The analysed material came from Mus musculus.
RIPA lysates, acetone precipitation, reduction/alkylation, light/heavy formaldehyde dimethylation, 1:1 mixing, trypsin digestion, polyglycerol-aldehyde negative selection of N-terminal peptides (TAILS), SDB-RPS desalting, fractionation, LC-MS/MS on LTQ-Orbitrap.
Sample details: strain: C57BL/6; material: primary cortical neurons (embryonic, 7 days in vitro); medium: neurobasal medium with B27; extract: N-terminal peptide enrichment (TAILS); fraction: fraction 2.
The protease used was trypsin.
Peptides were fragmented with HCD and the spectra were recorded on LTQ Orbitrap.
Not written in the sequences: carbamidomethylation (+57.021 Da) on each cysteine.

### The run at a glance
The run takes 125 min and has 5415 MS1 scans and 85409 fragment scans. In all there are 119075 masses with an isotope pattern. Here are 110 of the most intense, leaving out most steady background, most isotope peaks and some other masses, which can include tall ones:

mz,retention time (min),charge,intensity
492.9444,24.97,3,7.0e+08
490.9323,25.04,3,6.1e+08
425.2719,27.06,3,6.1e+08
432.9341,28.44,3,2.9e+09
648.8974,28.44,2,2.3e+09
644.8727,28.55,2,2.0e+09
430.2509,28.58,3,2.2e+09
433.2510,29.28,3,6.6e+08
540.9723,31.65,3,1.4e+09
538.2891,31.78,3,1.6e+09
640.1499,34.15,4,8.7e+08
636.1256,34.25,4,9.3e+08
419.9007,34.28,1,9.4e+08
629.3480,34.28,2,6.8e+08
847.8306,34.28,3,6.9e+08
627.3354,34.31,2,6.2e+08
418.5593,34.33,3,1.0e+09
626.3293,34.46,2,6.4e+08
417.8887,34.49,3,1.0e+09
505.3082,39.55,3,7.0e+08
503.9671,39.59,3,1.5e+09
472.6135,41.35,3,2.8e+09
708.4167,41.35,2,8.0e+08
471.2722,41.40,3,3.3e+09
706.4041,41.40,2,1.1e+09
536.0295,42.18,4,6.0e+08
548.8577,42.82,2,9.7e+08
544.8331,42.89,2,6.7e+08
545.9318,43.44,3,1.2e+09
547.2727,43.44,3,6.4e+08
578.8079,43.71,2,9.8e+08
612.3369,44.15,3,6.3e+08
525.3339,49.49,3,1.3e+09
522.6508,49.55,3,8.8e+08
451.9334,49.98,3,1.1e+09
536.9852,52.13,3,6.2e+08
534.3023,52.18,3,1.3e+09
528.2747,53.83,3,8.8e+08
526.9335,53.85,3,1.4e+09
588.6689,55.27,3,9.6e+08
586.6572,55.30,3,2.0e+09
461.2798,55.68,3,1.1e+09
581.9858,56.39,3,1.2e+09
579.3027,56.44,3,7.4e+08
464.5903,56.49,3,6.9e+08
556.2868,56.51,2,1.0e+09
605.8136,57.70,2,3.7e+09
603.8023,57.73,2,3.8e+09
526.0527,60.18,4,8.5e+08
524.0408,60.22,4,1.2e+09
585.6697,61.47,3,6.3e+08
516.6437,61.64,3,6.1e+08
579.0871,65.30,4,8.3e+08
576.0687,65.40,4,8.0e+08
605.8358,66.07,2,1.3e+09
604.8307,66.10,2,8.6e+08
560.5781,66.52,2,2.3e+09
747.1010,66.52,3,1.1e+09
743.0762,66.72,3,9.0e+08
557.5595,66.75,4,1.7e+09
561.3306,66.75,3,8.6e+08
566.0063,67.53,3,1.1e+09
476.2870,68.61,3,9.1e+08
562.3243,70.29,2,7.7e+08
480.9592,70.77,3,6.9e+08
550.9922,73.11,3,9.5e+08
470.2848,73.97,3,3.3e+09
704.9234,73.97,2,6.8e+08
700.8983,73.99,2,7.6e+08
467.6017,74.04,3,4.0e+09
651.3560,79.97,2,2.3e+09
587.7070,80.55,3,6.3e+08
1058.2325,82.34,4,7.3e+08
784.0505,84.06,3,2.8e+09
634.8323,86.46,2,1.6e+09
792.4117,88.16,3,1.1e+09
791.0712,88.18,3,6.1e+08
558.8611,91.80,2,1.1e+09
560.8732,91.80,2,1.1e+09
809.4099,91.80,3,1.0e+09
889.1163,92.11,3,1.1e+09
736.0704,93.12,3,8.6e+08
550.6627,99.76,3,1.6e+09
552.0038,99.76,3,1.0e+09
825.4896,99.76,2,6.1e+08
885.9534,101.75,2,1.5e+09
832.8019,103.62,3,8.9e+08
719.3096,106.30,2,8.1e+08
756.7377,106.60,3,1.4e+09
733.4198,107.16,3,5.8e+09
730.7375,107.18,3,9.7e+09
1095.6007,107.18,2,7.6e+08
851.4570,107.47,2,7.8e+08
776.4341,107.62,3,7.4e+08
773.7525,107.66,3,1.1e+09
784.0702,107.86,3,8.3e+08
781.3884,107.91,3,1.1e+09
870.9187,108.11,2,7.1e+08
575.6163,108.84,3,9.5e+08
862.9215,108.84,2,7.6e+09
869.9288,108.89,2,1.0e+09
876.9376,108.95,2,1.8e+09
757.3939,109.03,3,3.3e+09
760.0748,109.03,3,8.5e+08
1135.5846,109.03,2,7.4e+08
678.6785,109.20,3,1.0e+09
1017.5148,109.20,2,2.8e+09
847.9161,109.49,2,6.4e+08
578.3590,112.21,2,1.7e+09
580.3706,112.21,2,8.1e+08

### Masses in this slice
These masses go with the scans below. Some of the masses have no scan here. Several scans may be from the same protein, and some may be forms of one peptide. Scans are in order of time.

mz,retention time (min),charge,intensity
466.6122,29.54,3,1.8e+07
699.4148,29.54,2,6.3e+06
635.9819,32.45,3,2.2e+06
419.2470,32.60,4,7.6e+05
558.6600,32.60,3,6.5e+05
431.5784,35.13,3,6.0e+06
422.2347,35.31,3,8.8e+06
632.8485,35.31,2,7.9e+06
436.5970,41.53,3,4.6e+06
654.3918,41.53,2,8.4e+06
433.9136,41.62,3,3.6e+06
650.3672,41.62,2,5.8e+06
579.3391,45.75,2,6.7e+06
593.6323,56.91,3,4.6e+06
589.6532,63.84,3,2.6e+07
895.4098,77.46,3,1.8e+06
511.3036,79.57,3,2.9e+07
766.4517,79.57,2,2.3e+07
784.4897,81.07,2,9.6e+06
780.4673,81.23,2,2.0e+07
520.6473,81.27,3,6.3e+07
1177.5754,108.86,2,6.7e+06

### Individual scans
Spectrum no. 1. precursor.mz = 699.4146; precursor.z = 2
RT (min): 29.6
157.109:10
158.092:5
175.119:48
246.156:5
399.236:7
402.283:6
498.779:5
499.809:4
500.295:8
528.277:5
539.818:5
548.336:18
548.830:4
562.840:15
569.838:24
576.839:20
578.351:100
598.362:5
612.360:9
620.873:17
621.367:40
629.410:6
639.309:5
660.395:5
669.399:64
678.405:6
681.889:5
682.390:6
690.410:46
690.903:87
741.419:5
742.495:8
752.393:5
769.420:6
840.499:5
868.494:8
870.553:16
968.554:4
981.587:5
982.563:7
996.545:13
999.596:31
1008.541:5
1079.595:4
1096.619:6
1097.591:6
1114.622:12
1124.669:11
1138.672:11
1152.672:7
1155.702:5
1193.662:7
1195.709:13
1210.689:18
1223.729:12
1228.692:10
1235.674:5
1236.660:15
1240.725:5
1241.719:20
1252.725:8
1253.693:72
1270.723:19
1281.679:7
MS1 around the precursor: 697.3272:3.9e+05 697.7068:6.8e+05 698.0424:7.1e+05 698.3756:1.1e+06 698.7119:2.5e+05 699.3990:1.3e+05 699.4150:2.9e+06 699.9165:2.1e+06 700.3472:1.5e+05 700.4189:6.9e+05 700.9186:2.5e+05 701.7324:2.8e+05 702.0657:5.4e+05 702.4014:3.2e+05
Peak annotations: 175.12 y1, 246.16 y2, 402.28 y3, 629.41 y5, 742.50 y6, 870.55 y7, 999.60 y8, 1155.70 y9, 578.35 y9 2+, 1270.72 y10, 399.24 b3, 528.28 b4, 769.42 b6, 868.49 b7, 996.55 b8, 498.78 b8 2+, 1152.67 b9, 576.84 b9 2+, 612.36 b10 2+, 157.11 y1-H2O, 158.09 y1-NH3, 981.59 y8-H2O, 982.56 y8-NH3, 1138.67 y9-NH3, 569.84 y9-NH3 2+, 1253.69 y10-NH3, 639.31 b5-NH3, 752.39 b6-NH3, 840.50 a7, 968.55 a8, 690.41 precursor-H2O 2+, 690.90 precursor-NH3 2+
First choice: [+28.0313]-VDREQLVQK[+28.0313]AR, probability 90%
From: 14-3-3 protein gamma (Ywhag, P61982)

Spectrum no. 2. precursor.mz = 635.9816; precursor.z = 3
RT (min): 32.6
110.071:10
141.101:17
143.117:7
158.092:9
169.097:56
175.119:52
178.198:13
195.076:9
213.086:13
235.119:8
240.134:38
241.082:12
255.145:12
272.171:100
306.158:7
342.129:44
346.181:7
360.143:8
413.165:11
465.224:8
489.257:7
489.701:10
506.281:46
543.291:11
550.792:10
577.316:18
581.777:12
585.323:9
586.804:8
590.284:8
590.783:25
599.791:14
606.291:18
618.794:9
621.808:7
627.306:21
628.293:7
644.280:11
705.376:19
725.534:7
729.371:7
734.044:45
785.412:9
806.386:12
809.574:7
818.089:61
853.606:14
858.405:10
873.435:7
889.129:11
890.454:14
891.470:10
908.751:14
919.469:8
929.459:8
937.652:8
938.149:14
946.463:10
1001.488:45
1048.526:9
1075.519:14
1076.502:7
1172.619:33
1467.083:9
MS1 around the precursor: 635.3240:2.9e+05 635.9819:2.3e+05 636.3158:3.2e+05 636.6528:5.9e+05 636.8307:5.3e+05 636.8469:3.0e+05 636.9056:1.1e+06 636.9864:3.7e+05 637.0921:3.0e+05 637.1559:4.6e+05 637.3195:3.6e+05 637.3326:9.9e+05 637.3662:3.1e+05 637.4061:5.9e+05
Peak annotations: 175.12 y1, 506.28 y4, 577.32 y5, 705.38 y6, 890.45 y8, 1048.53 y10, 272.17 b2, 543.29 b4, 729.37 b5, 858.41 b6, 158.09 y1-NH3, 489.26 y4-NH3, 873.44 y8-NH3, 255.15 b2-NH3, 306.16 int(APH), 110.07 Imm-H
First choice: TR[+14.0157]QE[+14.0157]WESAGQQAPHPR, probability 80%; alternatively anything else, probability 20%
From: Drebrin-like protein (Dbnl, Q62418), if the peptide is right

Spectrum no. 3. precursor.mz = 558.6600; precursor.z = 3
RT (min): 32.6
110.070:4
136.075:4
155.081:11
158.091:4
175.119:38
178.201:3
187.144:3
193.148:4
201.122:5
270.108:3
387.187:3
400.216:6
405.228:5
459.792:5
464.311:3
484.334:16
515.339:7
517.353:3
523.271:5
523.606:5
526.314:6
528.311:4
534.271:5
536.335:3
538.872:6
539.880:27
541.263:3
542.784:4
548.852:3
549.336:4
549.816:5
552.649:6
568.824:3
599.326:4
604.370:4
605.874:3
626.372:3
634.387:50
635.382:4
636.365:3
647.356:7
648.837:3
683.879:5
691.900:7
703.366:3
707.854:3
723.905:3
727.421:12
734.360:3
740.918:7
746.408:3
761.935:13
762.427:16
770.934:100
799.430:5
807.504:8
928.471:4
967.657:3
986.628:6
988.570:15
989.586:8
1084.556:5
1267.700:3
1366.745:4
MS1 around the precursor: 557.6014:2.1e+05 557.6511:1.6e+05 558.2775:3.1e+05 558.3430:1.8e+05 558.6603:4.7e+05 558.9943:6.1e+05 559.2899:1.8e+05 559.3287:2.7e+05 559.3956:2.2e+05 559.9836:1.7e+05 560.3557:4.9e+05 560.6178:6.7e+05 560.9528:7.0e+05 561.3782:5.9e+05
Peak annotations: 175.12 y1, 405.23 y3, 534.27 y4, 647.36 y5, 807.50 y6, 967.66 y7, 484.33 y7 2+, 548.85 y8 2+, 605.87 y9 2+, 634.39 y10 2+, 691.90 y11 2+, 727.42 y12 2+, 770.93 y13 2+, 635.38 b11 2+, 158.09 y1-NH3, 761.94 y13-H2O 2+, 762.43 y13-NH3 2+, 626.37 b11-H2O 2+, 193.15 a2
First choice: [+32.0564]-TSADGNEK[+32.0564]K[+32.0564]IEMVR, probability 90%
From: 14-3-3 protein gamma (Ywhag, P61982)

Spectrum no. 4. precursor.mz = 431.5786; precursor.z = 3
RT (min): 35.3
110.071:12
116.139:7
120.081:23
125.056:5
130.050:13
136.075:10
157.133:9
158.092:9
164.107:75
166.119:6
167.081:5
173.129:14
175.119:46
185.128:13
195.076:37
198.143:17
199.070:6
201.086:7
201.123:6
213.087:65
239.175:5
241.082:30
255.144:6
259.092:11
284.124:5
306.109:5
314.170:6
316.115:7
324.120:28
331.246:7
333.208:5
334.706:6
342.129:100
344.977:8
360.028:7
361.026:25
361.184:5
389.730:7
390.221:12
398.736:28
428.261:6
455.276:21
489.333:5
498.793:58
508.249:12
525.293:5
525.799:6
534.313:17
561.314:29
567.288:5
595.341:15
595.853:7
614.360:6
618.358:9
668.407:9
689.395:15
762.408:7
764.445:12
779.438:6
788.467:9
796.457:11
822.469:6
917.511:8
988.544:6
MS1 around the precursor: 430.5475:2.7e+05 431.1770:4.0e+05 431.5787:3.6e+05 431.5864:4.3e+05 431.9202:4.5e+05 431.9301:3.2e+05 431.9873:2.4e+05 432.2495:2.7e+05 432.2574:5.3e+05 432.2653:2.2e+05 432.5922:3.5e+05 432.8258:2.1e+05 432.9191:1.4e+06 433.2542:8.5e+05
Peak annotations: 175.12 y1, 331.25 y2, 618.36 y5, 689.40 y6, 788.47 y7, 917.51 y8, 988.54 y9, 158.09 y1-NH3, 164.11 a1, 136.08 Imm-Y
First choice: [+28.0313]-YLAEVATGEK[+28.0313]R, probability 75%; alternatively anything else, probability 25%
From: 14-3-3 protein gamma (Ywhag, P61982), if the peptide is right

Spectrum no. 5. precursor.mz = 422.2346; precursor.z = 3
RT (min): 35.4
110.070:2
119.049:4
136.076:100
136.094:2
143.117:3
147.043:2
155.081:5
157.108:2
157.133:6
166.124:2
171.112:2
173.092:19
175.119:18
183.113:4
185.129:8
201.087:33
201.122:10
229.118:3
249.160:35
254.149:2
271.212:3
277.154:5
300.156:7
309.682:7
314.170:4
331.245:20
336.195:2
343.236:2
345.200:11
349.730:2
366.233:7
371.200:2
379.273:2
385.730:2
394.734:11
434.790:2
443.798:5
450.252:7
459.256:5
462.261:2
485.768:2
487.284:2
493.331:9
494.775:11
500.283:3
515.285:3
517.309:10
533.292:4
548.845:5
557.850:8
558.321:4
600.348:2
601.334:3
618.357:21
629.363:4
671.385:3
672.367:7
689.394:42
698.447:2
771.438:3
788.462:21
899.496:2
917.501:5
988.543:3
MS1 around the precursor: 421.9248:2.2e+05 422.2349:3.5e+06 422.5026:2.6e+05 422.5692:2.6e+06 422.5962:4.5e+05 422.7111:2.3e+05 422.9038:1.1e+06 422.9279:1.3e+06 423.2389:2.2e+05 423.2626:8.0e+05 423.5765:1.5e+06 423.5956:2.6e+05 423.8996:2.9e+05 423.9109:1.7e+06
Peak annotations: 175.12 y1, 331.25 y2, 166.12 y2 2+, 517.31 y4, 618.36 y5, 309.68 y5 2+, 689.39 y6, 345.20 y6 2+, 788.46 y7, 394.73 y7 2+, 917.50 y8, 459.26 y8 2+, 988.54 y9, 494.78 y9 2+, 277.15 b2, 157.11 y1-H2O, 500.28 y4-NH3, 600.35 y5-H2O, 601.33 y5-NH3, 671.39 y6-H2O, 672.37 y6-NH3, 336.20 y6-H2O 2+, 771.44 y7-NH3, 385.73 y7-H2O 2+, 899.50 y8-H2O, 450.25 y8-H2O 2+, 485.77 y9-H2O 2+, 249.16 a2, 143.12 int(VA-CO), 155.08 int(AT-H2O), 157.13 int(LA-CO), 171.11 int(VA), 173.09 int(AT), 185.13 int(LA), 201.09 int(AE), 201.12 int(EV-CO), 229.12 int(EV), 300.16 int(AEV), 314.17 int(LAE), 136.08 Imm-Y
First choice: YLAEVATGEK[+28.0313]R, probability 90%
From: 14-3-3 protein gamma (Ywhag, P61982)

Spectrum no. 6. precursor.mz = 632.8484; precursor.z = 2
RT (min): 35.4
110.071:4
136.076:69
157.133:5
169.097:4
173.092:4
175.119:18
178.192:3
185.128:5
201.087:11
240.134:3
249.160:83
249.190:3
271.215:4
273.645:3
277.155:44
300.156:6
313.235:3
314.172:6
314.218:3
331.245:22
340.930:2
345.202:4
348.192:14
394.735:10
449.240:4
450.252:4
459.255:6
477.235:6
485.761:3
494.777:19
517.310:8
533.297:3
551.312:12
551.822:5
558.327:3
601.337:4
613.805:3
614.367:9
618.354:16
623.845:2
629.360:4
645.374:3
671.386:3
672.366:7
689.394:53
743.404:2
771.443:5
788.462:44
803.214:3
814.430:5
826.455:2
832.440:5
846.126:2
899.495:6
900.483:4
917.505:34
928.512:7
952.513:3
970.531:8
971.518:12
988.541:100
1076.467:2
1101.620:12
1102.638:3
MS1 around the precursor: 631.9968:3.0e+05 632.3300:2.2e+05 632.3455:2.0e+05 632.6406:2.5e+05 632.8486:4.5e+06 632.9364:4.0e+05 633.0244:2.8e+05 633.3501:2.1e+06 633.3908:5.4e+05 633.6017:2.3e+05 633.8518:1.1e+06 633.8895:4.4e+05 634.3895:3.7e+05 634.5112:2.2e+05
Same neutral mass as scan 5, in a different charge state and at about the same time. The peaks in common include that scan's y6, y6 2+, y7, y7 2+, y8, y8 2+, y9 and y9 2+.
Peak annotations: 175.12 y1, 331.25 y2, 517.31 y4, 618.35 y5, 689.39 y6, 345.20 y6 2+, 788.46 y7, 394.74 y7 2+, 917.51 y8, 459.26 y8 2+, 988.54 y9, 494.78 y9 2+, 1101.62 y10, 551.31 y10 2+, 277.16 b2, 348.19 b3, 477.24 b4, 313.24 y2-H2O, 314.22 y2-NH3, 671.39 y6-H2O, 672.37 y6-NH3, 771.44 y7-NH3, 899.50 y8-H2O, 900.48 y8-NH3, 450.25 y8-H2O 2+, 970.53 y9-H2O, 971.52 y9-NH3, 249.16 a2, 449.24 a4, 623.85 precursor-H2O 2+, 157.13 int(LA-CO), 173.09 int(AT), 185.13 int(LA), 201.09 int(AE), 300.16 int(AEV), 314.17 int(LAE), 136.08 Imm-Y
First choice: YLAEVATGEK[+28.0313]R, probability 90%
From: 14-3-3 protein gamma (Ywhag, P61982)

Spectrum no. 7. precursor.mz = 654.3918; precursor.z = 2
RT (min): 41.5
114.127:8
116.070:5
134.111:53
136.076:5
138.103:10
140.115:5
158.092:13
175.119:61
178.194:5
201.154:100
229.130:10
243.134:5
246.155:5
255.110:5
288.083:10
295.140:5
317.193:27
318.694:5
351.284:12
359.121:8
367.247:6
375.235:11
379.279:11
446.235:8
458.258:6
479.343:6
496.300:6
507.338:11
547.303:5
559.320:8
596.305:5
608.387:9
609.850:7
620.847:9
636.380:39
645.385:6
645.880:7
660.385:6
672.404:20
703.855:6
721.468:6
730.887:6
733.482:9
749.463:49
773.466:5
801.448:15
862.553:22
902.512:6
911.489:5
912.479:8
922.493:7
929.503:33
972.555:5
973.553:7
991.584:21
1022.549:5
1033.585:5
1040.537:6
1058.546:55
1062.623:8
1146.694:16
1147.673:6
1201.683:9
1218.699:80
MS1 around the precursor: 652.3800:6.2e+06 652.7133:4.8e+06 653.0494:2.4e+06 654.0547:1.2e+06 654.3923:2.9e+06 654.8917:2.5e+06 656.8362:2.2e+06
Peak annotations: 175.12 y1, 246.16 y2, 317.19 y3, 446.24 y4, 559.32 y5, 672.40 y6, 801.45 y7, 929.50 y8, 1058.55 y9, 1218.70 y10, 609.85 y10 2+, 379.28 b3, 507.34 b4, 636.38 b5, 318.69 b5 2+, 749.46 b6, 375.24 b6 2+, 862.55 b7, 991.58 b8, 496.30 b8 2+, 1062.62 b9, 158.09 y1-NH3, 229.13 y2-NH3, 911.49 y8-H2O, 912.48 y8-NH3, 1040.54 y9-H2O, 1201.68 y10-NH3, 351.28 a3, 479.34 a4, 608.39 a5, 721.47 a6, 645.39 precursor-H2O 2+, 645.88 precursor-NH3 2+, 243.13 int(EL), 547.30 int(K[+32.0564]EQE)
First choice: [+32.0564]-GK[+32.0564]EQELLEAAR, probability 90%
From: Ankyrin repeat and SAM domain-containing protein 1A (Anks1a, P59672)

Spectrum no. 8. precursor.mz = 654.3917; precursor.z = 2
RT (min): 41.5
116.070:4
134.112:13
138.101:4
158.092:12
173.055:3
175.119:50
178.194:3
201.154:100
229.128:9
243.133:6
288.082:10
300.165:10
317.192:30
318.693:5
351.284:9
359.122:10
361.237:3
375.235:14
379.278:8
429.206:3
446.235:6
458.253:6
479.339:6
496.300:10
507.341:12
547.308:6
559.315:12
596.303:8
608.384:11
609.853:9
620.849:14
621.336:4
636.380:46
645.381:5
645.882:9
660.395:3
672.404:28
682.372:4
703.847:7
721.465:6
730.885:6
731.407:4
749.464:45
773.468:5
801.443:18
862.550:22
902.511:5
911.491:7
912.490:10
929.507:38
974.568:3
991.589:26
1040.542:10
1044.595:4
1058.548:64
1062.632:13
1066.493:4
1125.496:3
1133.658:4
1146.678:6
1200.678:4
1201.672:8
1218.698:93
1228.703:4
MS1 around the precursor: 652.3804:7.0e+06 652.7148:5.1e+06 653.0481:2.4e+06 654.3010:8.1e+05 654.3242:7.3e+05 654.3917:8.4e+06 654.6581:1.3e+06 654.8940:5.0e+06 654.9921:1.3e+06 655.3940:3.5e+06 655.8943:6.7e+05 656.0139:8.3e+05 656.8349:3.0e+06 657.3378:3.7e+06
The same precursor as scan 7 and at about the same time. Recurring here: that scan's y4, y5, y6, y7, y8, y9, y10 and y10 2+.
Peak annotations: 175.12 y1, 317.19 y3, 446.24 y4, 559.32 y5, 672.40 y6, 801.44 y7, 929.51 y8, 1058.55 y9, 1218.70 y10, 609.85 y10 2+, 379.28 b3, 507.34 b4, 636.38 b5, 318.69 b5 2+, 749.46 b6, 375.24 b6 2+, 862.55 b7, 991.59 b8, 496.30 b8 2+, 1062.63 b9, 1133.66 b10, 158.09 y1-NH3, 229.13 y2-NH3, 300.17 y3-NH3, 429.21 y4-NH3, 911.49 y8-H2O, 1040.54 y9-H2O, 1200.68 y10-H2O, 1201.67 y10-NH3, 974.57 b8-NH3, 351.28 a3, 479.34 a4, 608.38 a5, 721.47 a6, 645.38 precursor-H2O 2+, 645.88 precursor-NH3 2+, 243.13 int(EL)
First choice: [+32.0564]-GK[+32.0564]EQELLEAAR, probability 90%
From: Ankyrin repeat and SAM domain-containing protein 1A (Anks1a, P59672)

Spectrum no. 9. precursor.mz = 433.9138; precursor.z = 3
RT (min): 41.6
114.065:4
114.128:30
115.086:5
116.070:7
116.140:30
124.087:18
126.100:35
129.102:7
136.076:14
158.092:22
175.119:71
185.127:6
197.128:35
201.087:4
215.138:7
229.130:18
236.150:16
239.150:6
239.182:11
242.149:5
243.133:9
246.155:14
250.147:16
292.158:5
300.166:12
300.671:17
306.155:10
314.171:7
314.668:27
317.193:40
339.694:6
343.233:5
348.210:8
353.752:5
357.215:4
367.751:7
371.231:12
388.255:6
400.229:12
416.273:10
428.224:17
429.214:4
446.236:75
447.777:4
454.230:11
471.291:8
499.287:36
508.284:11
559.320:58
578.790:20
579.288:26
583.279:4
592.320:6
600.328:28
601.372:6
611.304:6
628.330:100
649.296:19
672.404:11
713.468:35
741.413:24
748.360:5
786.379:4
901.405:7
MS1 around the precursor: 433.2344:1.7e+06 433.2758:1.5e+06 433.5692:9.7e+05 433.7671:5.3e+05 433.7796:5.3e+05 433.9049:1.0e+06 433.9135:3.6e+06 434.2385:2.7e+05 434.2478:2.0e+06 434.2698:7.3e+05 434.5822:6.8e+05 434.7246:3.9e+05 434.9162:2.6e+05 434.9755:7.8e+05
Against scan 8, the neutral mass is about 8.05 Da lighter. Shared peaks include that scan's y1, y3, y4, y5 and y6. Moved by the same mass, divided by the ion's charge: scan 8's b3 to 371.23, b4 to 499.29, b5 to 628.33, b5 2+ to 314.67, b6 to 741.41.
Peak annotations: 175.12 y1, 246.16 y2, 317.19 y3, 446.24 y4, 559.32 y5, 672.40 y6, 371.23 b3, 499.29 b4, 250.15 b4 2+, 628.33 b5, 314.67 b5 2+, 741.41 b6, 158.09 y1-NH3, 229.13 y2-NH3, 300.17 y3-NH3, 428.22 y4-H2O, 611.30 b5-NH3, 306.16 b5-NH3 2+, 343.23 a3, 471.29 a4, 201.09 int(EA), 215.14 int(EL-CO), 243.13 int(EL), 314.17 int(LEA)
First choice: [+28.0313]-GK[+28.0313]EQELLEAAR, probability 90%
From: Ankyrin repeat and SAM domain-containing protein 1A (Anks1a, P59672)

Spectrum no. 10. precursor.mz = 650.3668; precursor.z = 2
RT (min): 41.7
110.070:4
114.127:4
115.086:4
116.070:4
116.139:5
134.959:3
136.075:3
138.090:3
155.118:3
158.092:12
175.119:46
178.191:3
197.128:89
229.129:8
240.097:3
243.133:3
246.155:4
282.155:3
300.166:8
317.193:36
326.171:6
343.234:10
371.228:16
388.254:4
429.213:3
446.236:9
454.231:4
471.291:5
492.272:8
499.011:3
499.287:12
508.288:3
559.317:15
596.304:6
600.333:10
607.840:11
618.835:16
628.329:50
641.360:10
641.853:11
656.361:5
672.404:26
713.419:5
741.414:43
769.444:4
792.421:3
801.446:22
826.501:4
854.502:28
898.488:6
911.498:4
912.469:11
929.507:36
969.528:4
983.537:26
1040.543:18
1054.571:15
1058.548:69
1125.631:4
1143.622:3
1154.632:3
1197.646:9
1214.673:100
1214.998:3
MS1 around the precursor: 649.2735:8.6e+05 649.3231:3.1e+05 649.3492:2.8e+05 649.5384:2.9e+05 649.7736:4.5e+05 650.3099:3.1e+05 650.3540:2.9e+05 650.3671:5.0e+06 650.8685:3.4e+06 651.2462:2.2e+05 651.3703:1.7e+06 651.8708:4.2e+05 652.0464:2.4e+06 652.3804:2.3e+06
The same neutral mass as scan 9, in a different charge state and at about the same time. Recurring here: scan 9's b5, b6, y1, y2, y3, y4, y5 and y6.
Peak annotations: 175.12 y1, 246.16 y2, 317.19 y3, 446.24 y4, 559.32 y5, 672.40 y6, 801.45 y7, 929.51 y8, 1058.55 y9, 1214.67 y10, 607.84 y10 2+, 371.23 b3, 499.29 b4, 628.33 b5, 741.41 b6, 854.50 b7, 983.54 b8, 492.27 b8 2+, 1054.57 b9, 158.09 y1-NH3, 229.13 y2-NH3, 300.17 y3-NH3, 429.21 y4-NH3, 911.50 y8-H2O, 1040.54 y9-H2O, 1197.65 y10-NH3, 343.23 a3, 471.29 a4, 600.33 a5, 713.42 a6, 826.50 a7, 641.36 precursor-H2O 2+, 641.85 precursor-NH3 2+, 243.13 int(EL)
First choice: [+28.0313]-GK[+28.0313]EQELLEAAR, probability 90%
From: Ankyrin repeat and SAM domain-containing protein 1A (Anks1a, P59672)

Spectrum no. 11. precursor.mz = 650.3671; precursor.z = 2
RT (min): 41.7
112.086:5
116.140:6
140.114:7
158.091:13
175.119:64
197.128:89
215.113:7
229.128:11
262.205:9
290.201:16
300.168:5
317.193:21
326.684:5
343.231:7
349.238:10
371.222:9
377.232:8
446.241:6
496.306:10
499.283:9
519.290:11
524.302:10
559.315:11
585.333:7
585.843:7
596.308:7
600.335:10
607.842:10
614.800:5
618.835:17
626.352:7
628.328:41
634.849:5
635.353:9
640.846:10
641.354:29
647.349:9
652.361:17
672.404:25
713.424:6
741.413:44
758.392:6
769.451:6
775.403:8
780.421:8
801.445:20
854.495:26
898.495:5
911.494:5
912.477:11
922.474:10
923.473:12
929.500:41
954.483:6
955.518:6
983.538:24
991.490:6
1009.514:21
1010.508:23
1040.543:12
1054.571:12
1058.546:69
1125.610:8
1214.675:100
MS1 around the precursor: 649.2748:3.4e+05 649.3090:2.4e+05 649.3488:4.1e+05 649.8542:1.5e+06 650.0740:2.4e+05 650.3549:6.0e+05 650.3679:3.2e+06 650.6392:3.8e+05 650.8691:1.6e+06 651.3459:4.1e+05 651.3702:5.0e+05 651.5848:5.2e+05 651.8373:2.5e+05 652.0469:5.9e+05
Same neutral mass as scan 9, at another charge and at about the same time. The peaks in common include scan 9's b4, b5, b6, y1, y3, y4, y5 and y6.
Peak annotations: 175.12 y1, 317.19 y3, 446.24 y4, 559.32 y5, 672.40 y6, 801.45 y7, 929.50 y8, 1058.55 y9, 1214.68 y10, 607.84 y10 2+, 371.22 b3, 499.28 b4, 628.33 b5, 741.41 b6, 854.50 b7, 983.54 b8, 1054.57 b9, 1125.61 b10, 158.09 y1-NH3, 229.13 y2-NH3, 300.17 y3-NH3, 911.49 y8-H2O, 912.48 y8-NH3, 1040.54 y9-H2O, 343.23 a3, 600.34 a5, 641.35 precursor-H2O 2+, 112.09 Imm-R-NH3
First choice: [+28.0313]-GK[+28.0313]EQELLEAAR, probability 90%
From: Ankyrin repeat and SAM domain-containing protein 1A (Anks1a, P59672)

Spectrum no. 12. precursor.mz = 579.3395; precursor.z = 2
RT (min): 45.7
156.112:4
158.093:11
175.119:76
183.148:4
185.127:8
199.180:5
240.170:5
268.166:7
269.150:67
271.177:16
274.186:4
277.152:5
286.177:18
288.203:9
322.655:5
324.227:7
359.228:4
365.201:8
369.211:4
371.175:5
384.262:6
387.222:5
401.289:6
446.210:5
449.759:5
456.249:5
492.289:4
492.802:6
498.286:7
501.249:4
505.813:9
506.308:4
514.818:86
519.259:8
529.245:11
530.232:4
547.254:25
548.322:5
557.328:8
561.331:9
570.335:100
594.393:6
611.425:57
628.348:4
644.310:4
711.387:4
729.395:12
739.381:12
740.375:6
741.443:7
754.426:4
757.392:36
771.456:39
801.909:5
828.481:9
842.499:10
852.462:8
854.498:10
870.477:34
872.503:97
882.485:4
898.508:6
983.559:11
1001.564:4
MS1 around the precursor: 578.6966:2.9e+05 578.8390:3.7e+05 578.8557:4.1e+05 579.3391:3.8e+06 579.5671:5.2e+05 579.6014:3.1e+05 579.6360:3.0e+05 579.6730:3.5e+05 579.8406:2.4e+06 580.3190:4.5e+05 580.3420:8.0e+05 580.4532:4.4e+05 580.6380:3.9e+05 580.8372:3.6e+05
Peak annotations: 175.12 y1, 288.20 y2, 401.29 y3, 611.43 y5, 771.46 y6, 872.50 y7, 514.82 y8 2+, 286.18 b2, 387.22 b3, 547.25 b4, 644.31 b5, 322.66 b5 2+, 757.39 b6, 870.48 b7, 983.56 b8, 492.29 b8 2+, 158.09 y1-NH3, 271.18 y2-NH3, 384.26 y3-NH3, 594.39 y5-NH3, 754.43 y6-NH3, 854.50 y7-H2O, 505.81 y8-H2O 2+, 506.31 y8-NH3 2+, 268.17 b2-H2O, 269.15 b2-NH3, 369.21 b3-H2O, 529.25 b4-H2O, 530.23 b4-NH3, 739.38 b6-H2O, 852.46 b7-H2O, 359.23 a3, 519.26 a4, 729.40 a6, 570.34 precursor-H2O 2+, 324.23 int(PLL), 371.18 int(CPL)
First choice: EK[+28.0313]TCPLLLR, probability 90%
From: Histone deacetylase complex subunit SAP18 (Sap18b, E9Q317)

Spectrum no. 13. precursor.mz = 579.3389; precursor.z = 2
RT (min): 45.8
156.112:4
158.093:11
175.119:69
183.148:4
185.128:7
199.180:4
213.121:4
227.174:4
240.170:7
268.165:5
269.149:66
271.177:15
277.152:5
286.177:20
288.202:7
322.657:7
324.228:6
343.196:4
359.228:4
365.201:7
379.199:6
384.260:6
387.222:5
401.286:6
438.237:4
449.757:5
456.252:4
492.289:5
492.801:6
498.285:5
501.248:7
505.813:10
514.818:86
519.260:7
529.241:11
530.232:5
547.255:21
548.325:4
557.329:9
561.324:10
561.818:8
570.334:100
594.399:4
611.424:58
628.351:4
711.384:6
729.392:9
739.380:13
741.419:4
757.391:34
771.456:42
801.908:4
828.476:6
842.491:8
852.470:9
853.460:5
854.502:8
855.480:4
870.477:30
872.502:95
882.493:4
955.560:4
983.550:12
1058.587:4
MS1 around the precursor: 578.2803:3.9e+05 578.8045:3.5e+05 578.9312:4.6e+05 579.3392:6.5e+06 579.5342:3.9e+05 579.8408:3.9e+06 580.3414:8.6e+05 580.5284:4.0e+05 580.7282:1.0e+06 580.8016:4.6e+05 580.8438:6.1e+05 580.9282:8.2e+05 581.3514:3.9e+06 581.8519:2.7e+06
Same precursor as scan 12 and at about the same time. Recurring here: that scan's b8 2+, y1, y2, y3, y5, y6, y7 and y8 2+.
Peak annotations: 175.12 y1, 288.20 y2, 401.29 y3, 611.42 y5, 771.46 y6, 872.50 y7, 514.82 y8 2+, 286.18 b2, 387.22 b3, 547.26 b4, 322.66 b5 2+, 757.39 b6, 379.20 b6 2+, 870.48 b7, 983.55 b8, 492.29 b8 2+, 158.09 y1-NH3, 271.18 y2-NH3, 384.26 y3-NH3, 594.40 y5-NH3, 855.48 y7-NH3, 505.81 y8-H2O 2+, 268.17 b2-H2O, 269.15 b2-NH3, 529.24 b4-H2O, 530.23 b4-NH3, 739.38 b6-H2O, 852.47 b7-H2O, 359.23 a3, 519.26 a4, 729.39 a6, 955.56 a8, 570.33 precursor-H2O 2+, 199.18 int(LL-CO), 227.17 int(LL), 324.23 int(PLL)
First choice: EK[+28.0313]TCPLLLR, probability 90%
From: Histone deacetylase complex subunit SAP18 (Sap18b, E9Q317)

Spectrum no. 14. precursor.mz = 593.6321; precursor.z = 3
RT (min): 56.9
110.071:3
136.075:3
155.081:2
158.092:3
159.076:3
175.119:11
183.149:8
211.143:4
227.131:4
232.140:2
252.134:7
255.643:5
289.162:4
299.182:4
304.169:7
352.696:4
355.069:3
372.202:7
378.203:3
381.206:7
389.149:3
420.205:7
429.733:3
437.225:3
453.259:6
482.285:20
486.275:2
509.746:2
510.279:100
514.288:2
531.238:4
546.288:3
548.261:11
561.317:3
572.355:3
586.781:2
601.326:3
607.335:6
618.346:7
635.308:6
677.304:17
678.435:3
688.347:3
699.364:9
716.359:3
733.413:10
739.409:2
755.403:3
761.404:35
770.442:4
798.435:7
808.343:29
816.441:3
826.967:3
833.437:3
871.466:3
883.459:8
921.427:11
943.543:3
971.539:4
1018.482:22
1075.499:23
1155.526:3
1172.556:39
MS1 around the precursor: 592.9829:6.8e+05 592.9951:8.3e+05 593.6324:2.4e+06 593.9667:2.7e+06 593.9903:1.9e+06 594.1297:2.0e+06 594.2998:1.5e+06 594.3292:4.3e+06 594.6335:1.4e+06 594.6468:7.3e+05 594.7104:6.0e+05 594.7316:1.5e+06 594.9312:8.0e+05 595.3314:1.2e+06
Peak annotations: 175.12 y1, 232.14 y2, 289.16 y3, 420.21 y4, 548.26 y5, 677.30 y6, 808.34 y7, 921.43 y8, 1018.48 y9, 509.75 y9 2+, 1075.50 y10, 1172.56 y11, 586.78 y11 2+, 635.31 y12 2+, 299.18 b3, 453.26 b5, 227.13 b5 2+, 510.28 b6, 255.64 b6 2+, 607.34 b7, 304.17 b7 2+, 352.70 b8 2+, 761.40 b9, 381.21 b9 2+, 429.73 b10 2+, 971.54 b11, 486.28 b11 2+, 158.09 y1-NH3, 531.24 y5-NH3, 1155.53 y11-NH3, 372.20 b9-H2O 2+, 482.29 a6, 733.41 a9, 943.54 a11, 155.08 int(GP), 183.15 int(PL-CO), 211.14 int(PL), 252.13 int(GPP), 389.15 int(MEQ)
First choice: R[+28.0313]GGPGGPPGPLMEQMGGR, probability 85%; alternatively anything else, probability 15%
From: RNA-binding protein EWS (Ewsr1, Q61545)

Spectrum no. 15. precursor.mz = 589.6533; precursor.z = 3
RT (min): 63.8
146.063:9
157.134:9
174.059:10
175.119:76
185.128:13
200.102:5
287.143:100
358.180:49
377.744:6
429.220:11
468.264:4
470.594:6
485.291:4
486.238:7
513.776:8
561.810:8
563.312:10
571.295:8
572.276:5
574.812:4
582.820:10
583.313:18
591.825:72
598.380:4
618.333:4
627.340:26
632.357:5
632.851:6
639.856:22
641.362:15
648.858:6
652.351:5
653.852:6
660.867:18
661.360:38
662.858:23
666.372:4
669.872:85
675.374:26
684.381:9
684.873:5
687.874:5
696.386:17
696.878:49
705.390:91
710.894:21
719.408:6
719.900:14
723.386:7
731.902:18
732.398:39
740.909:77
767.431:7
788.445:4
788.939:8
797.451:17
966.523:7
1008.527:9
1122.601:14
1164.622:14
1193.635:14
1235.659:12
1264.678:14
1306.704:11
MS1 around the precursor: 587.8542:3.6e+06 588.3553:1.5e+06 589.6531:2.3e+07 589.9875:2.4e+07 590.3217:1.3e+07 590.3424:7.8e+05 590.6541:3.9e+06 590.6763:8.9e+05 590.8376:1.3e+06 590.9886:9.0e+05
Peak annotations: 175.12 y1, 485.29 y4, 598.38 y5, 377.74 y6 2+, 563.31 y10 2+, 591.83 y11 2+, 641.36 y12 2+, 669.87 y13 2+, 705.39 y14 2+, 470.59 y14 3+, 740.91 y15 2+, 797.45 y16 2+, 174.06 b1, 287.14 b2, 358.18 b3, 429.22 b4, 486.24 b5, 468.26 y4-NH3, 582.82 y11-H2O 2+, 583.31 y11-NH3 2+, 1264.68 y12-NH3, 632.36 y12-H2O 2+, 632.85 y12-NH3 2+, 660.87 y13-H2O 2+, 661.36 y13-NH3 2+, 696.39 y14-H2O 2+, 696.88 y14-NH3 2+, 731.90 y15-H2O 2+, 732.40 y15-NH3 2+, 788.45 y16-H2O 2+, 788.94 y16-NH3 2+, 146.06 a1, 157.13 int(LA-CO), 185.13 int(LA), 200.10 int(AAG)
First choice: [+42.0106]-MLAAGVGGQGERLPGRR, probability 99%
From: Histone deacetylase complex subunit SAP18 (Sap18b, E9Q317)

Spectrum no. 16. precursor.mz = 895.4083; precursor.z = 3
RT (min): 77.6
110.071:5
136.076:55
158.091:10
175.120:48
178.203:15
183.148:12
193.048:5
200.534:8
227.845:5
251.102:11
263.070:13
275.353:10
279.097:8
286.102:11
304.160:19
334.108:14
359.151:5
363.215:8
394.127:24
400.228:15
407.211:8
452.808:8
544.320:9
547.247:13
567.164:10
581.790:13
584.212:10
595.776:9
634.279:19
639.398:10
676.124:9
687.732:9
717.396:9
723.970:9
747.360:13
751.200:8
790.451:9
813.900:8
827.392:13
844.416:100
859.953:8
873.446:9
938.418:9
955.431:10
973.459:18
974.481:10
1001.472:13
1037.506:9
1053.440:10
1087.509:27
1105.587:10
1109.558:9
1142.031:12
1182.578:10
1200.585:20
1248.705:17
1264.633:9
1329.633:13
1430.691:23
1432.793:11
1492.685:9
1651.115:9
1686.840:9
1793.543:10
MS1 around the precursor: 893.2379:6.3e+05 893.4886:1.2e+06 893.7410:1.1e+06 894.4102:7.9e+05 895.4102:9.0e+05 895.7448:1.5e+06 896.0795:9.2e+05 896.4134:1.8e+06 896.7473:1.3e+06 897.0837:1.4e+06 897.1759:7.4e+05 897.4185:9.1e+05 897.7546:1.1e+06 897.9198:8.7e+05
Peak annotations: no ion series assigned
First choice: no reliable match

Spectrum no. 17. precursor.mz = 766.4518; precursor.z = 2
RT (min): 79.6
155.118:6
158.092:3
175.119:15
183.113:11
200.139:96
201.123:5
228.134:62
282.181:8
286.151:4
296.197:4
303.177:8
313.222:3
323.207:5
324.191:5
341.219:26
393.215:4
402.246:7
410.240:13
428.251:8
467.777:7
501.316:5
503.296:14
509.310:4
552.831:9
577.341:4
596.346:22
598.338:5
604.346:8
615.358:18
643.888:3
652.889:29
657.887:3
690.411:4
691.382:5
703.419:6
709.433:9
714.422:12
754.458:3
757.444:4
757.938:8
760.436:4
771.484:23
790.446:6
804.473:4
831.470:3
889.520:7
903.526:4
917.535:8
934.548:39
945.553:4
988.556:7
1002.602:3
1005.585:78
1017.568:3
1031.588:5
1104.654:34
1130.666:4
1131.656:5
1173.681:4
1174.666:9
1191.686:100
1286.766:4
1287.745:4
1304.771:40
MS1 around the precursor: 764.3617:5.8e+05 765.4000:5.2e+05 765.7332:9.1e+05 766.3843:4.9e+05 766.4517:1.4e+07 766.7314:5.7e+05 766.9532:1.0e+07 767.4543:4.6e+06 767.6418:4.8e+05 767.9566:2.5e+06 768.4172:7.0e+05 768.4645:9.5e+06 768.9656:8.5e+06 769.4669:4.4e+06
Peak annotations: 175.12 y1, 303.18 y3, 402.25 y4, 501.32 y5, 615.36 y6, 771.48 y7, 934.55 y8, 467.78 y8 2+, 1005.59 y9, 503.30 y9 2+, 1104.65 y10, 552.83 y10 2+, 1191.69 y11, 596.35 y11 2+, 1304.77 y12, 652.89 y12 2+, 709.43 y13 2+, 228.13 b2, 341.22 b3, 428.25 b4, 1031.59 b9, 1130.67 b10, 158.09 y1-NH3, 286.15 y3-NH3, 754.46 y7-NH3, 988.56 y9-NH3, 1173.68 y11-H2O, 1174.67 y11-NH3, 1287.75 y12-NH3, 323.21 b3-H2O, 324.19 b3-NH3, 410.24 b4-H2O, 509.31 b5-H2O, 200.14 a2, 313.22 a3, 757.44 precursor-H2O 2+, 757.94 precursor-NH3 2+, 183.11 int(LS-H2O), 201.12 int(LS)
First choice: NLLSVAYK[+28.0313]NVVGAR, probability 90%
From: 14-3-3 protein gamma (Ywhag, P61982) (or a close relative)

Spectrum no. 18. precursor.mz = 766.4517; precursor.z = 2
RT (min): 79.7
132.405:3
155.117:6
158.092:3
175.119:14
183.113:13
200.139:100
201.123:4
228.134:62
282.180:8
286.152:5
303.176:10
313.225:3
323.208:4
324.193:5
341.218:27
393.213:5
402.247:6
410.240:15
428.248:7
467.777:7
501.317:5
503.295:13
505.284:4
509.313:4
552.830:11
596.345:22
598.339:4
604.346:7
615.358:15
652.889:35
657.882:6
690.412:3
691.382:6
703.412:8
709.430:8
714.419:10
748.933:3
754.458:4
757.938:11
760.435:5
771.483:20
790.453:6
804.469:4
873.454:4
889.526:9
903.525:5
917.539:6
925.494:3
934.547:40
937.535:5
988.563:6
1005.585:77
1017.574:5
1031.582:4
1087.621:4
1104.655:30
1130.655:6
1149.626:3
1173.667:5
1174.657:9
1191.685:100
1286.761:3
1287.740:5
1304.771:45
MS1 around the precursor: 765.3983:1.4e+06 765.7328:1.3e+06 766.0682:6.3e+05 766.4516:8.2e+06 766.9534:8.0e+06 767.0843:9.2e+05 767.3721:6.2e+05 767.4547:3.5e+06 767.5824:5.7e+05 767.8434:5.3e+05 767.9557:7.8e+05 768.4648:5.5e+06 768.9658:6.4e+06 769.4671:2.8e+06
The same precursor as scan 17 and at about the same time. Recurring here: that scan's y9 2+, y10, y10 2+, y11, y11 2+, y12, y12 2+ and y13 2+.
Peak annotations: 175.12 y1, 303.18 y3, 402.25 y4, 501.32 y5, 615.36 y6, 771.48 y7, 934.55 y8, 467.78 y8 2+, 1005.59 y9, 503.30 y9 2+, 1104.66 y10, 552.83 y10 2+, 1191.69 y11, 596.35 y11 2+, 1304.77 y12, 652.89 y12 2+, 709.43 y13 2+, 228.13 b2, 341.22 b3, 428.25 b4, 917.54 b8, 1031.58 b9, 1130.66 b10, 158.09 y1-NH3, 286.15 y3-NH3, 754.46 y7-NH3, 988.56 y9-NH3, 1087.62 y10-NH3, 1173.67 y11-H2O, 1174.66 y11-NH3, 1287.74 y12-NH3, 323.21 b3-H2O, 324.19 b3-NH3, 410.24 b4-H2O, 509.31 b5-H2O, 200.14 a2, 313.23 a3, 757.94 precursor-NH3 2+, 183.11 int(LS-H2O), 201.12 int(LS)
First choice: NLLSVAYK[+28.0313]NVVGAR, probability 90%
From: 14-3-3 protein gamma (Ywhag, P61982) (or a close relative)

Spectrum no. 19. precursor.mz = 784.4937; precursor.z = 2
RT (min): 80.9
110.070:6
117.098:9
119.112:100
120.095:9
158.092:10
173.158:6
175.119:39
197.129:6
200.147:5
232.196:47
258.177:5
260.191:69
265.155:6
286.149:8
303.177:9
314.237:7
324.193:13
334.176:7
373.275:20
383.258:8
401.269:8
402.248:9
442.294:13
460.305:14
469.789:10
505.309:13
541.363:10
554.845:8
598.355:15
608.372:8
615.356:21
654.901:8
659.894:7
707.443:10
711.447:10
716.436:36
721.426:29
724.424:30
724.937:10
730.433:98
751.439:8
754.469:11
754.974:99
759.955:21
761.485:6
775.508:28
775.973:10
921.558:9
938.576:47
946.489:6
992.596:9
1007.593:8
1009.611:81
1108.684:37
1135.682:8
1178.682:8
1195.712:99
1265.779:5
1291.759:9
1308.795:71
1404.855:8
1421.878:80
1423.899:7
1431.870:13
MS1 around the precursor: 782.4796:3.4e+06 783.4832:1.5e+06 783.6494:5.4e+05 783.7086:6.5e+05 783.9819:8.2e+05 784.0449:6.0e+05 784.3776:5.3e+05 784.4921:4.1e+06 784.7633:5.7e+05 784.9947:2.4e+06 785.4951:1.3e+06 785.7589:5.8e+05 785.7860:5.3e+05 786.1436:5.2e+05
Relative to scan 17, this peptide measures about 36.08 Da heavier. Shared peaks include that scan's y1, y3, y4 and y6.
Peak annotations: 175.12 y1, 303.18 y3, 402.25 y4, 615.36 y6, 775.51 y7, 938.58 y8, 469.79 y8 2+, 1009.61 y9, 505.31 y9 2+, 1108.68 y10, 554.85 y10 2+, 1195.71 y11, 598.36 y11 2+, 1308.80 y12, 654.90 y12 2+, 1421.88 y13, 711.45 y13 2+, 260.19 b2, 373.28 b3, 460.31 b4, 158.09 y1-NH3, 286.15 y3-NH3, 921.56 y8-NH3, 992.60 y9-NH3, 1178.68 y11-NH3, 1291.76 y12-NH3, 1404.86 y13-NH3, 442.29 b4-H2O, 541.36 b5-H2O, 119.11 a1, 232.20 a2, 775.97 precursor-NH3 2+, 334.18 int(VAY)
First choice: [+32.0564]-NLLSVAYK[+32.0564]NVVGAR, probability 90%
From: 14-3-3 protein gamma (Ywhag, P61982) (or a close relative)

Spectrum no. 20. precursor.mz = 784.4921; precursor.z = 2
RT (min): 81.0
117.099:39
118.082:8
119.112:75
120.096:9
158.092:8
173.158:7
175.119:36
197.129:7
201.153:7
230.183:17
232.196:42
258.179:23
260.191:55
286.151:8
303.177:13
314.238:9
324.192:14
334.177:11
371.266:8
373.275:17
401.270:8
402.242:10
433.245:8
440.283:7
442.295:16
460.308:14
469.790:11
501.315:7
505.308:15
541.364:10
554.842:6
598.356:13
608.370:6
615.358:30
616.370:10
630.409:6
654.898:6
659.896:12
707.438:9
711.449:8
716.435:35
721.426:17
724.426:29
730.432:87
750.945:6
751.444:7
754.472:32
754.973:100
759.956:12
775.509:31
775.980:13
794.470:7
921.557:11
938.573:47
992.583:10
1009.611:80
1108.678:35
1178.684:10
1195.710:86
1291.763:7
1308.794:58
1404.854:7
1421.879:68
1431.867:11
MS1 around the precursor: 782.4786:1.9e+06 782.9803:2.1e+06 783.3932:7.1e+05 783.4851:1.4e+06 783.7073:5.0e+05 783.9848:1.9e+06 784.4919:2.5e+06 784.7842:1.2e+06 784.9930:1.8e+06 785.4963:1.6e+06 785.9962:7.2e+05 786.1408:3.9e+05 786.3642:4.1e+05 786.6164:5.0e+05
The same precursor as scan 19 and at about the same time. The peaks in common include scan 19's y10, y10 2+, y11, y11 2+, y12, y12 2+, y13 and y13 2+.
Peak annotations: 175.12 y1, 303.18 y3, 402.24 y4, 501.32 y5, 615.36 y6, 775.51 y7, 938.57 y8, 469.79 y8 2+, 1009.61 y9, 505.31 y9 2+, 1108.68 y10, 554.84 y10 2+, 1195.71 y11, 598.36 y11 2+, 1308.79 y12, 654.90 y12 2+, 1421.88 y13, 711.45 y13 2+, 260.19 b2, 373.28 b3, 460.31 b4, 630.41 b6, 158.09 y1-NH3, 286.15 y3-NH3, 992.58 y9-NH3, 1178.68 y11-NH3, 1291.76 y12-NH3, 1404.85 y13-NH3, 442.30 b4-H2O, 541.36 b5-H2O, 119.11 a1, 232.20 a2, 775.98 precursor-NH3 2+, 334.18 int(VAY)
First choice: [+32.0564]-NLLSVAYK[+32.0564]NVVGAR, probability 90%
From: 14-3-3 protein gamma (Ywhag, P61982) (or a close relative)

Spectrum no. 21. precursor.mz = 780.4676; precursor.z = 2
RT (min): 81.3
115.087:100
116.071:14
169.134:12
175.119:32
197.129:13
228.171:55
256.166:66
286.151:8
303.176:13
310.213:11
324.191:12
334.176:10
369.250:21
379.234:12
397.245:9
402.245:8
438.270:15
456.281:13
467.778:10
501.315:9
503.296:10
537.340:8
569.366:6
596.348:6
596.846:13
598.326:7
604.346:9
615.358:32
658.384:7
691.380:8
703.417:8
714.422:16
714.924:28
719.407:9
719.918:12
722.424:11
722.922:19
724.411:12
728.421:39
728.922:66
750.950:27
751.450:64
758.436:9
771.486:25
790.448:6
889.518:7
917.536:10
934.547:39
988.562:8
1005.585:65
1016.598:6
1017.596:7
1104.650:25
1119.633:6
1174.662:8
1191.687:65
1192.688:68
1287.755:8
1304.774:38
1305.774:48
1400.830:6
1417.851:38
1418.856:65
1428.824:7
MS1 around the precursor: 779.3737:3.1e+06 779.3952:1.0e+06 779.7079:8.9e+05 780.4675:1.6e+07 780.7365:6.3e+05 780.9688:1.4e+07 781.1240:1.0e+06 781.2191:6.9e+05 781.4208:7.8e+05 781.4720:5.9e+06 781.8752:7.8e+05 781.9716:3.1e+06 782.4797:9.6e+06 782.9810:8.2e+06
Against scan 17, the neutral mass is about 28.03 Da heavier. The peaks in common include scan 17's y8, y8 2+, y9, y9 2+, y10, y11, y11 2+ and y12. Moved by the same mass: scan 17's b2 to 256.17, b3 to 369.25, b4 to 456.28.
Peak annotations: 175.12 y1, 303.18 y3, 402.25 y4, 501.32 y5, 615.36 y6, 771.49 y7, 934.55 y8, 467.78 y8 2+, 1005.59 y9, 503.30 y9 2+, 1104.65 y10, 1191.69 y11, 596.35 y11 2+, 1304.77 y12, 1417.85 y13, 256.17 b2, 369.25 b3, 456.28 b4, 286.15 y3-NH3, 598.33 y6-NH3, 988.56 y9-NH3, 1174.66 y11-NH3, 1400.83 y13-NH3, 438.27 b4-H2O, 537.34 b5-H2O, 115.09 a1, 228.17 a2, 334.18 int(VAY), 1192.69 y11 M+1, 1305.77 y12 M+1, 1418.86 y13 M+1
First choice: [+28.0313]-NLLSVAYK[+28.0313]NVVGAR, probability 90%
From: 14-3-3 protein gamma (Ywhag, P61982) (or a close relative)

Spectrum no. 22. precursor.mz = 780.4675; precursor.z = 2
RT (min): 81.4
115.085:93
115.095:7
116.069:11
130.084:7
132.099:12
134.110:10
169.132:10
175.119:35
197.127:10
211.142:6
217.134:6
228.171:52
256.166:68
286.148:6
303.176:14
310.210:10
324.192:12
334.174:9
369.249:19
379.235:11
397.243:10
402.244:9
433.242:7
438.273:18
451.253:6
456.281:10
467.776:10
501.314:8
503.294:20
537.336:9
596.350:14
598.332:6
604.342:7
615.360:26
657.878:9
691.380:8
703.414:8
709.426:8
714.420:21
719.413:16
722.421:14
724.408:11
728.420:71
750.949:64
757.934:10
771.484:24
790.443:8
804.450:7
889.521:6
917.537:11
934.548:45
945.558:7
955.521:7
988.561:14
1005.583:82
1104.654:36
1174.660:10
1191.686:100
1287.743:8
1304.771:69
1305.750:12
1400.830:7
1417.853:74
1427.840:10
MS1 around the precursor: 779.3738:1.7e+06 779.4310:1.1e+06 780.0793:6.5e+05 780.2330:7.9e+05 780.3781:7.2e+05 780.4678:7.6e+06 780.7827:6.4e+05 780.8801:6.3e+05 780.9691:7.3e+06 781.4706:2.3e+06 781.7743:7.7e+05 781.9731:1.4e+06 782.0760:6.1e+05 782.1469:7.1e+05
Same precursor as scan 21 and at about the same time. The peaks in common include that scan's y8 2+, y9, y9 2+, y10, y11, y11 2+, y12 and y13.
Peak annotations: 175.12 y1, 303.18 y3, 402.24 y4, 501.31 y5, 615.36 y6, 771.48 y7, 934.55 y8, 467.78 y8 2+, 1005.58 y9, 503.29 y9 2+, 1104.65 y10, 1191.69 y11, 596.35 y11 2+, 1304.77 y12, 1417.85 y13, 709.43 y13 2+, 256.17 b2, 369.25 b3, 456.28 b4, 286.15 y3-NH3, 598.33 y6-NH3, 988.56 y9-NH3, 1174.66 y11-NH3, 1287.74 y12-NH3, 1400.83 y13-NH3, 438.27 b4-H2O, 537.34 b5-H2O, 115.09 a1, 228.17 a2, 334.17 int(VAY)
First choice: [+28.0313]-NLLSVAYK[+28.0313]NVVGAR, probability 90%
From: 14-3-3 protein gamma (Ywhag, P61982) (or a close relative)

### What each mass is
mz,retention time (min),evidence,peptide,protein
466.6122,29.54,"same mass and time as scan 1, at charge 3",[+28.0313]-VDREQLVQK[+28.0313]AR,Ywhag
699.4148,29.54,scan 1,[+28.0313]-VDREQLVQK[+28.0313]AR,Ywhag
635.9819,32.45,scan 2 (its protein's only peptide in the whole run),TR[+14.0157]QE[+14.0157]WESAGQQAPHPR (uncertain),"Dbnl, if the peptide is right (rests on one peptide)"
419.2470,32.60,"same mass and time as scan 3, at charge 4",[+32.0564]-TSADGNEK[+32.0564]K[+32.0564]IEMVR,Ywhag
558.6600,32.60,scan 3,[+32.0564]-TSADGNEK[+32.0564]K[+32.0564]IEMVR,Ywhag
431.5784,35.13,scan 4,[+28.0313]-YLAEVATGEK[+28.0313]R (uncertain),"Ywhag, if the peptide is right"
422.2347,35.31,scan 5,YLAEVATGEK[+28.0313]R,Ywhag
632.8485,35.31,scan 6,YLAEVATGEK[+28.0313]R,Ywhag
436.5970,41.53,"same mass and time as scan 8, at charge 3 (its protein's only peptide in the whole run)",[+32.0564]-GK[+32.0564]EQELLEAAR,Anks1a (rests on one peptide)
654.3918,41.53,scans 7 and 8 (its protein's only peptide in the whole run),[+32.0564]-GK[+32.0564]EQELLEAAR,Anks1a (rests on one peptide)
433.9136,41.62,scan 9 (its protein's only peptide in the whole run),[+28.0313]-GK[+28.0313]EQELLEAAR,Anks1a (rests on one peptide)
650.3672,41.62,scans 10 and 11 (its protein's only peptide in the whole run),[+28.0313]-GK[+28.0313]EQELLEAAR,Anks1a (rests on one peptide)
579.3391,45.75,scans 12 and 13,EK[+28.0313]TCPLLLR,Sap18b
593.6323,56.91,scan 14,R[+28.0313]GGPGGPPGPLMEQMGGR,Ewsr1
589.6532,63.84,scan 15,[+42.0106]-MLAAGVGGQGERLPGRR,Sap18b
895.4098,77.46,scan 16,unknown,-
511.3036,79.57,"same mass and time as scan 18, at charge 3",NLLSVAYK[+28.0313]NVVGAR,Ywhag (or a close relative)
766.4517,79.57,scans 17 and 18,NLLSVAYK[+28.0313]NVVGAR,Ywhag (or a close relative)
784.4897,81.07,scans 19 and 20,[+32.0564]-NLLSVAYK[+32.0564]NVVGAR,Ywhag (or a close relative)
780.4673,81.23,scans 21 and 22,[+28.0313]-NLLSVAYK[+28.0313]NVVGAR,Ywhag (or a close relative)
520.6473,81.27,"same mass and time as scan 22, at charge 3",[+28.0313]-NLLSVAYK[+28.0313]NVVGAR,Ywhag (or a close relative)
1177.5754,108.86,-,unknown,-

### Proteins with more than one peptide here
- Scans 1, 3, 5, 6, 17, 18, 19, 20, 21 and 22: 4 peptides of 14-3-3 protein gamma (Ywhag, P61982). These scans cover residues 2-12, 43-56, 70-83 and 133-143 of its 247 residues. 1 of the peptides could also come from a close relative. Scan 4 may belong here too.
- Scans 12, 13 and 15: 2 peptides of Histone deacetylase complex subunit SAP18 (Sap18b, E9Q317). These scans cover residues 1-17 and 42-50 of its 172 residues.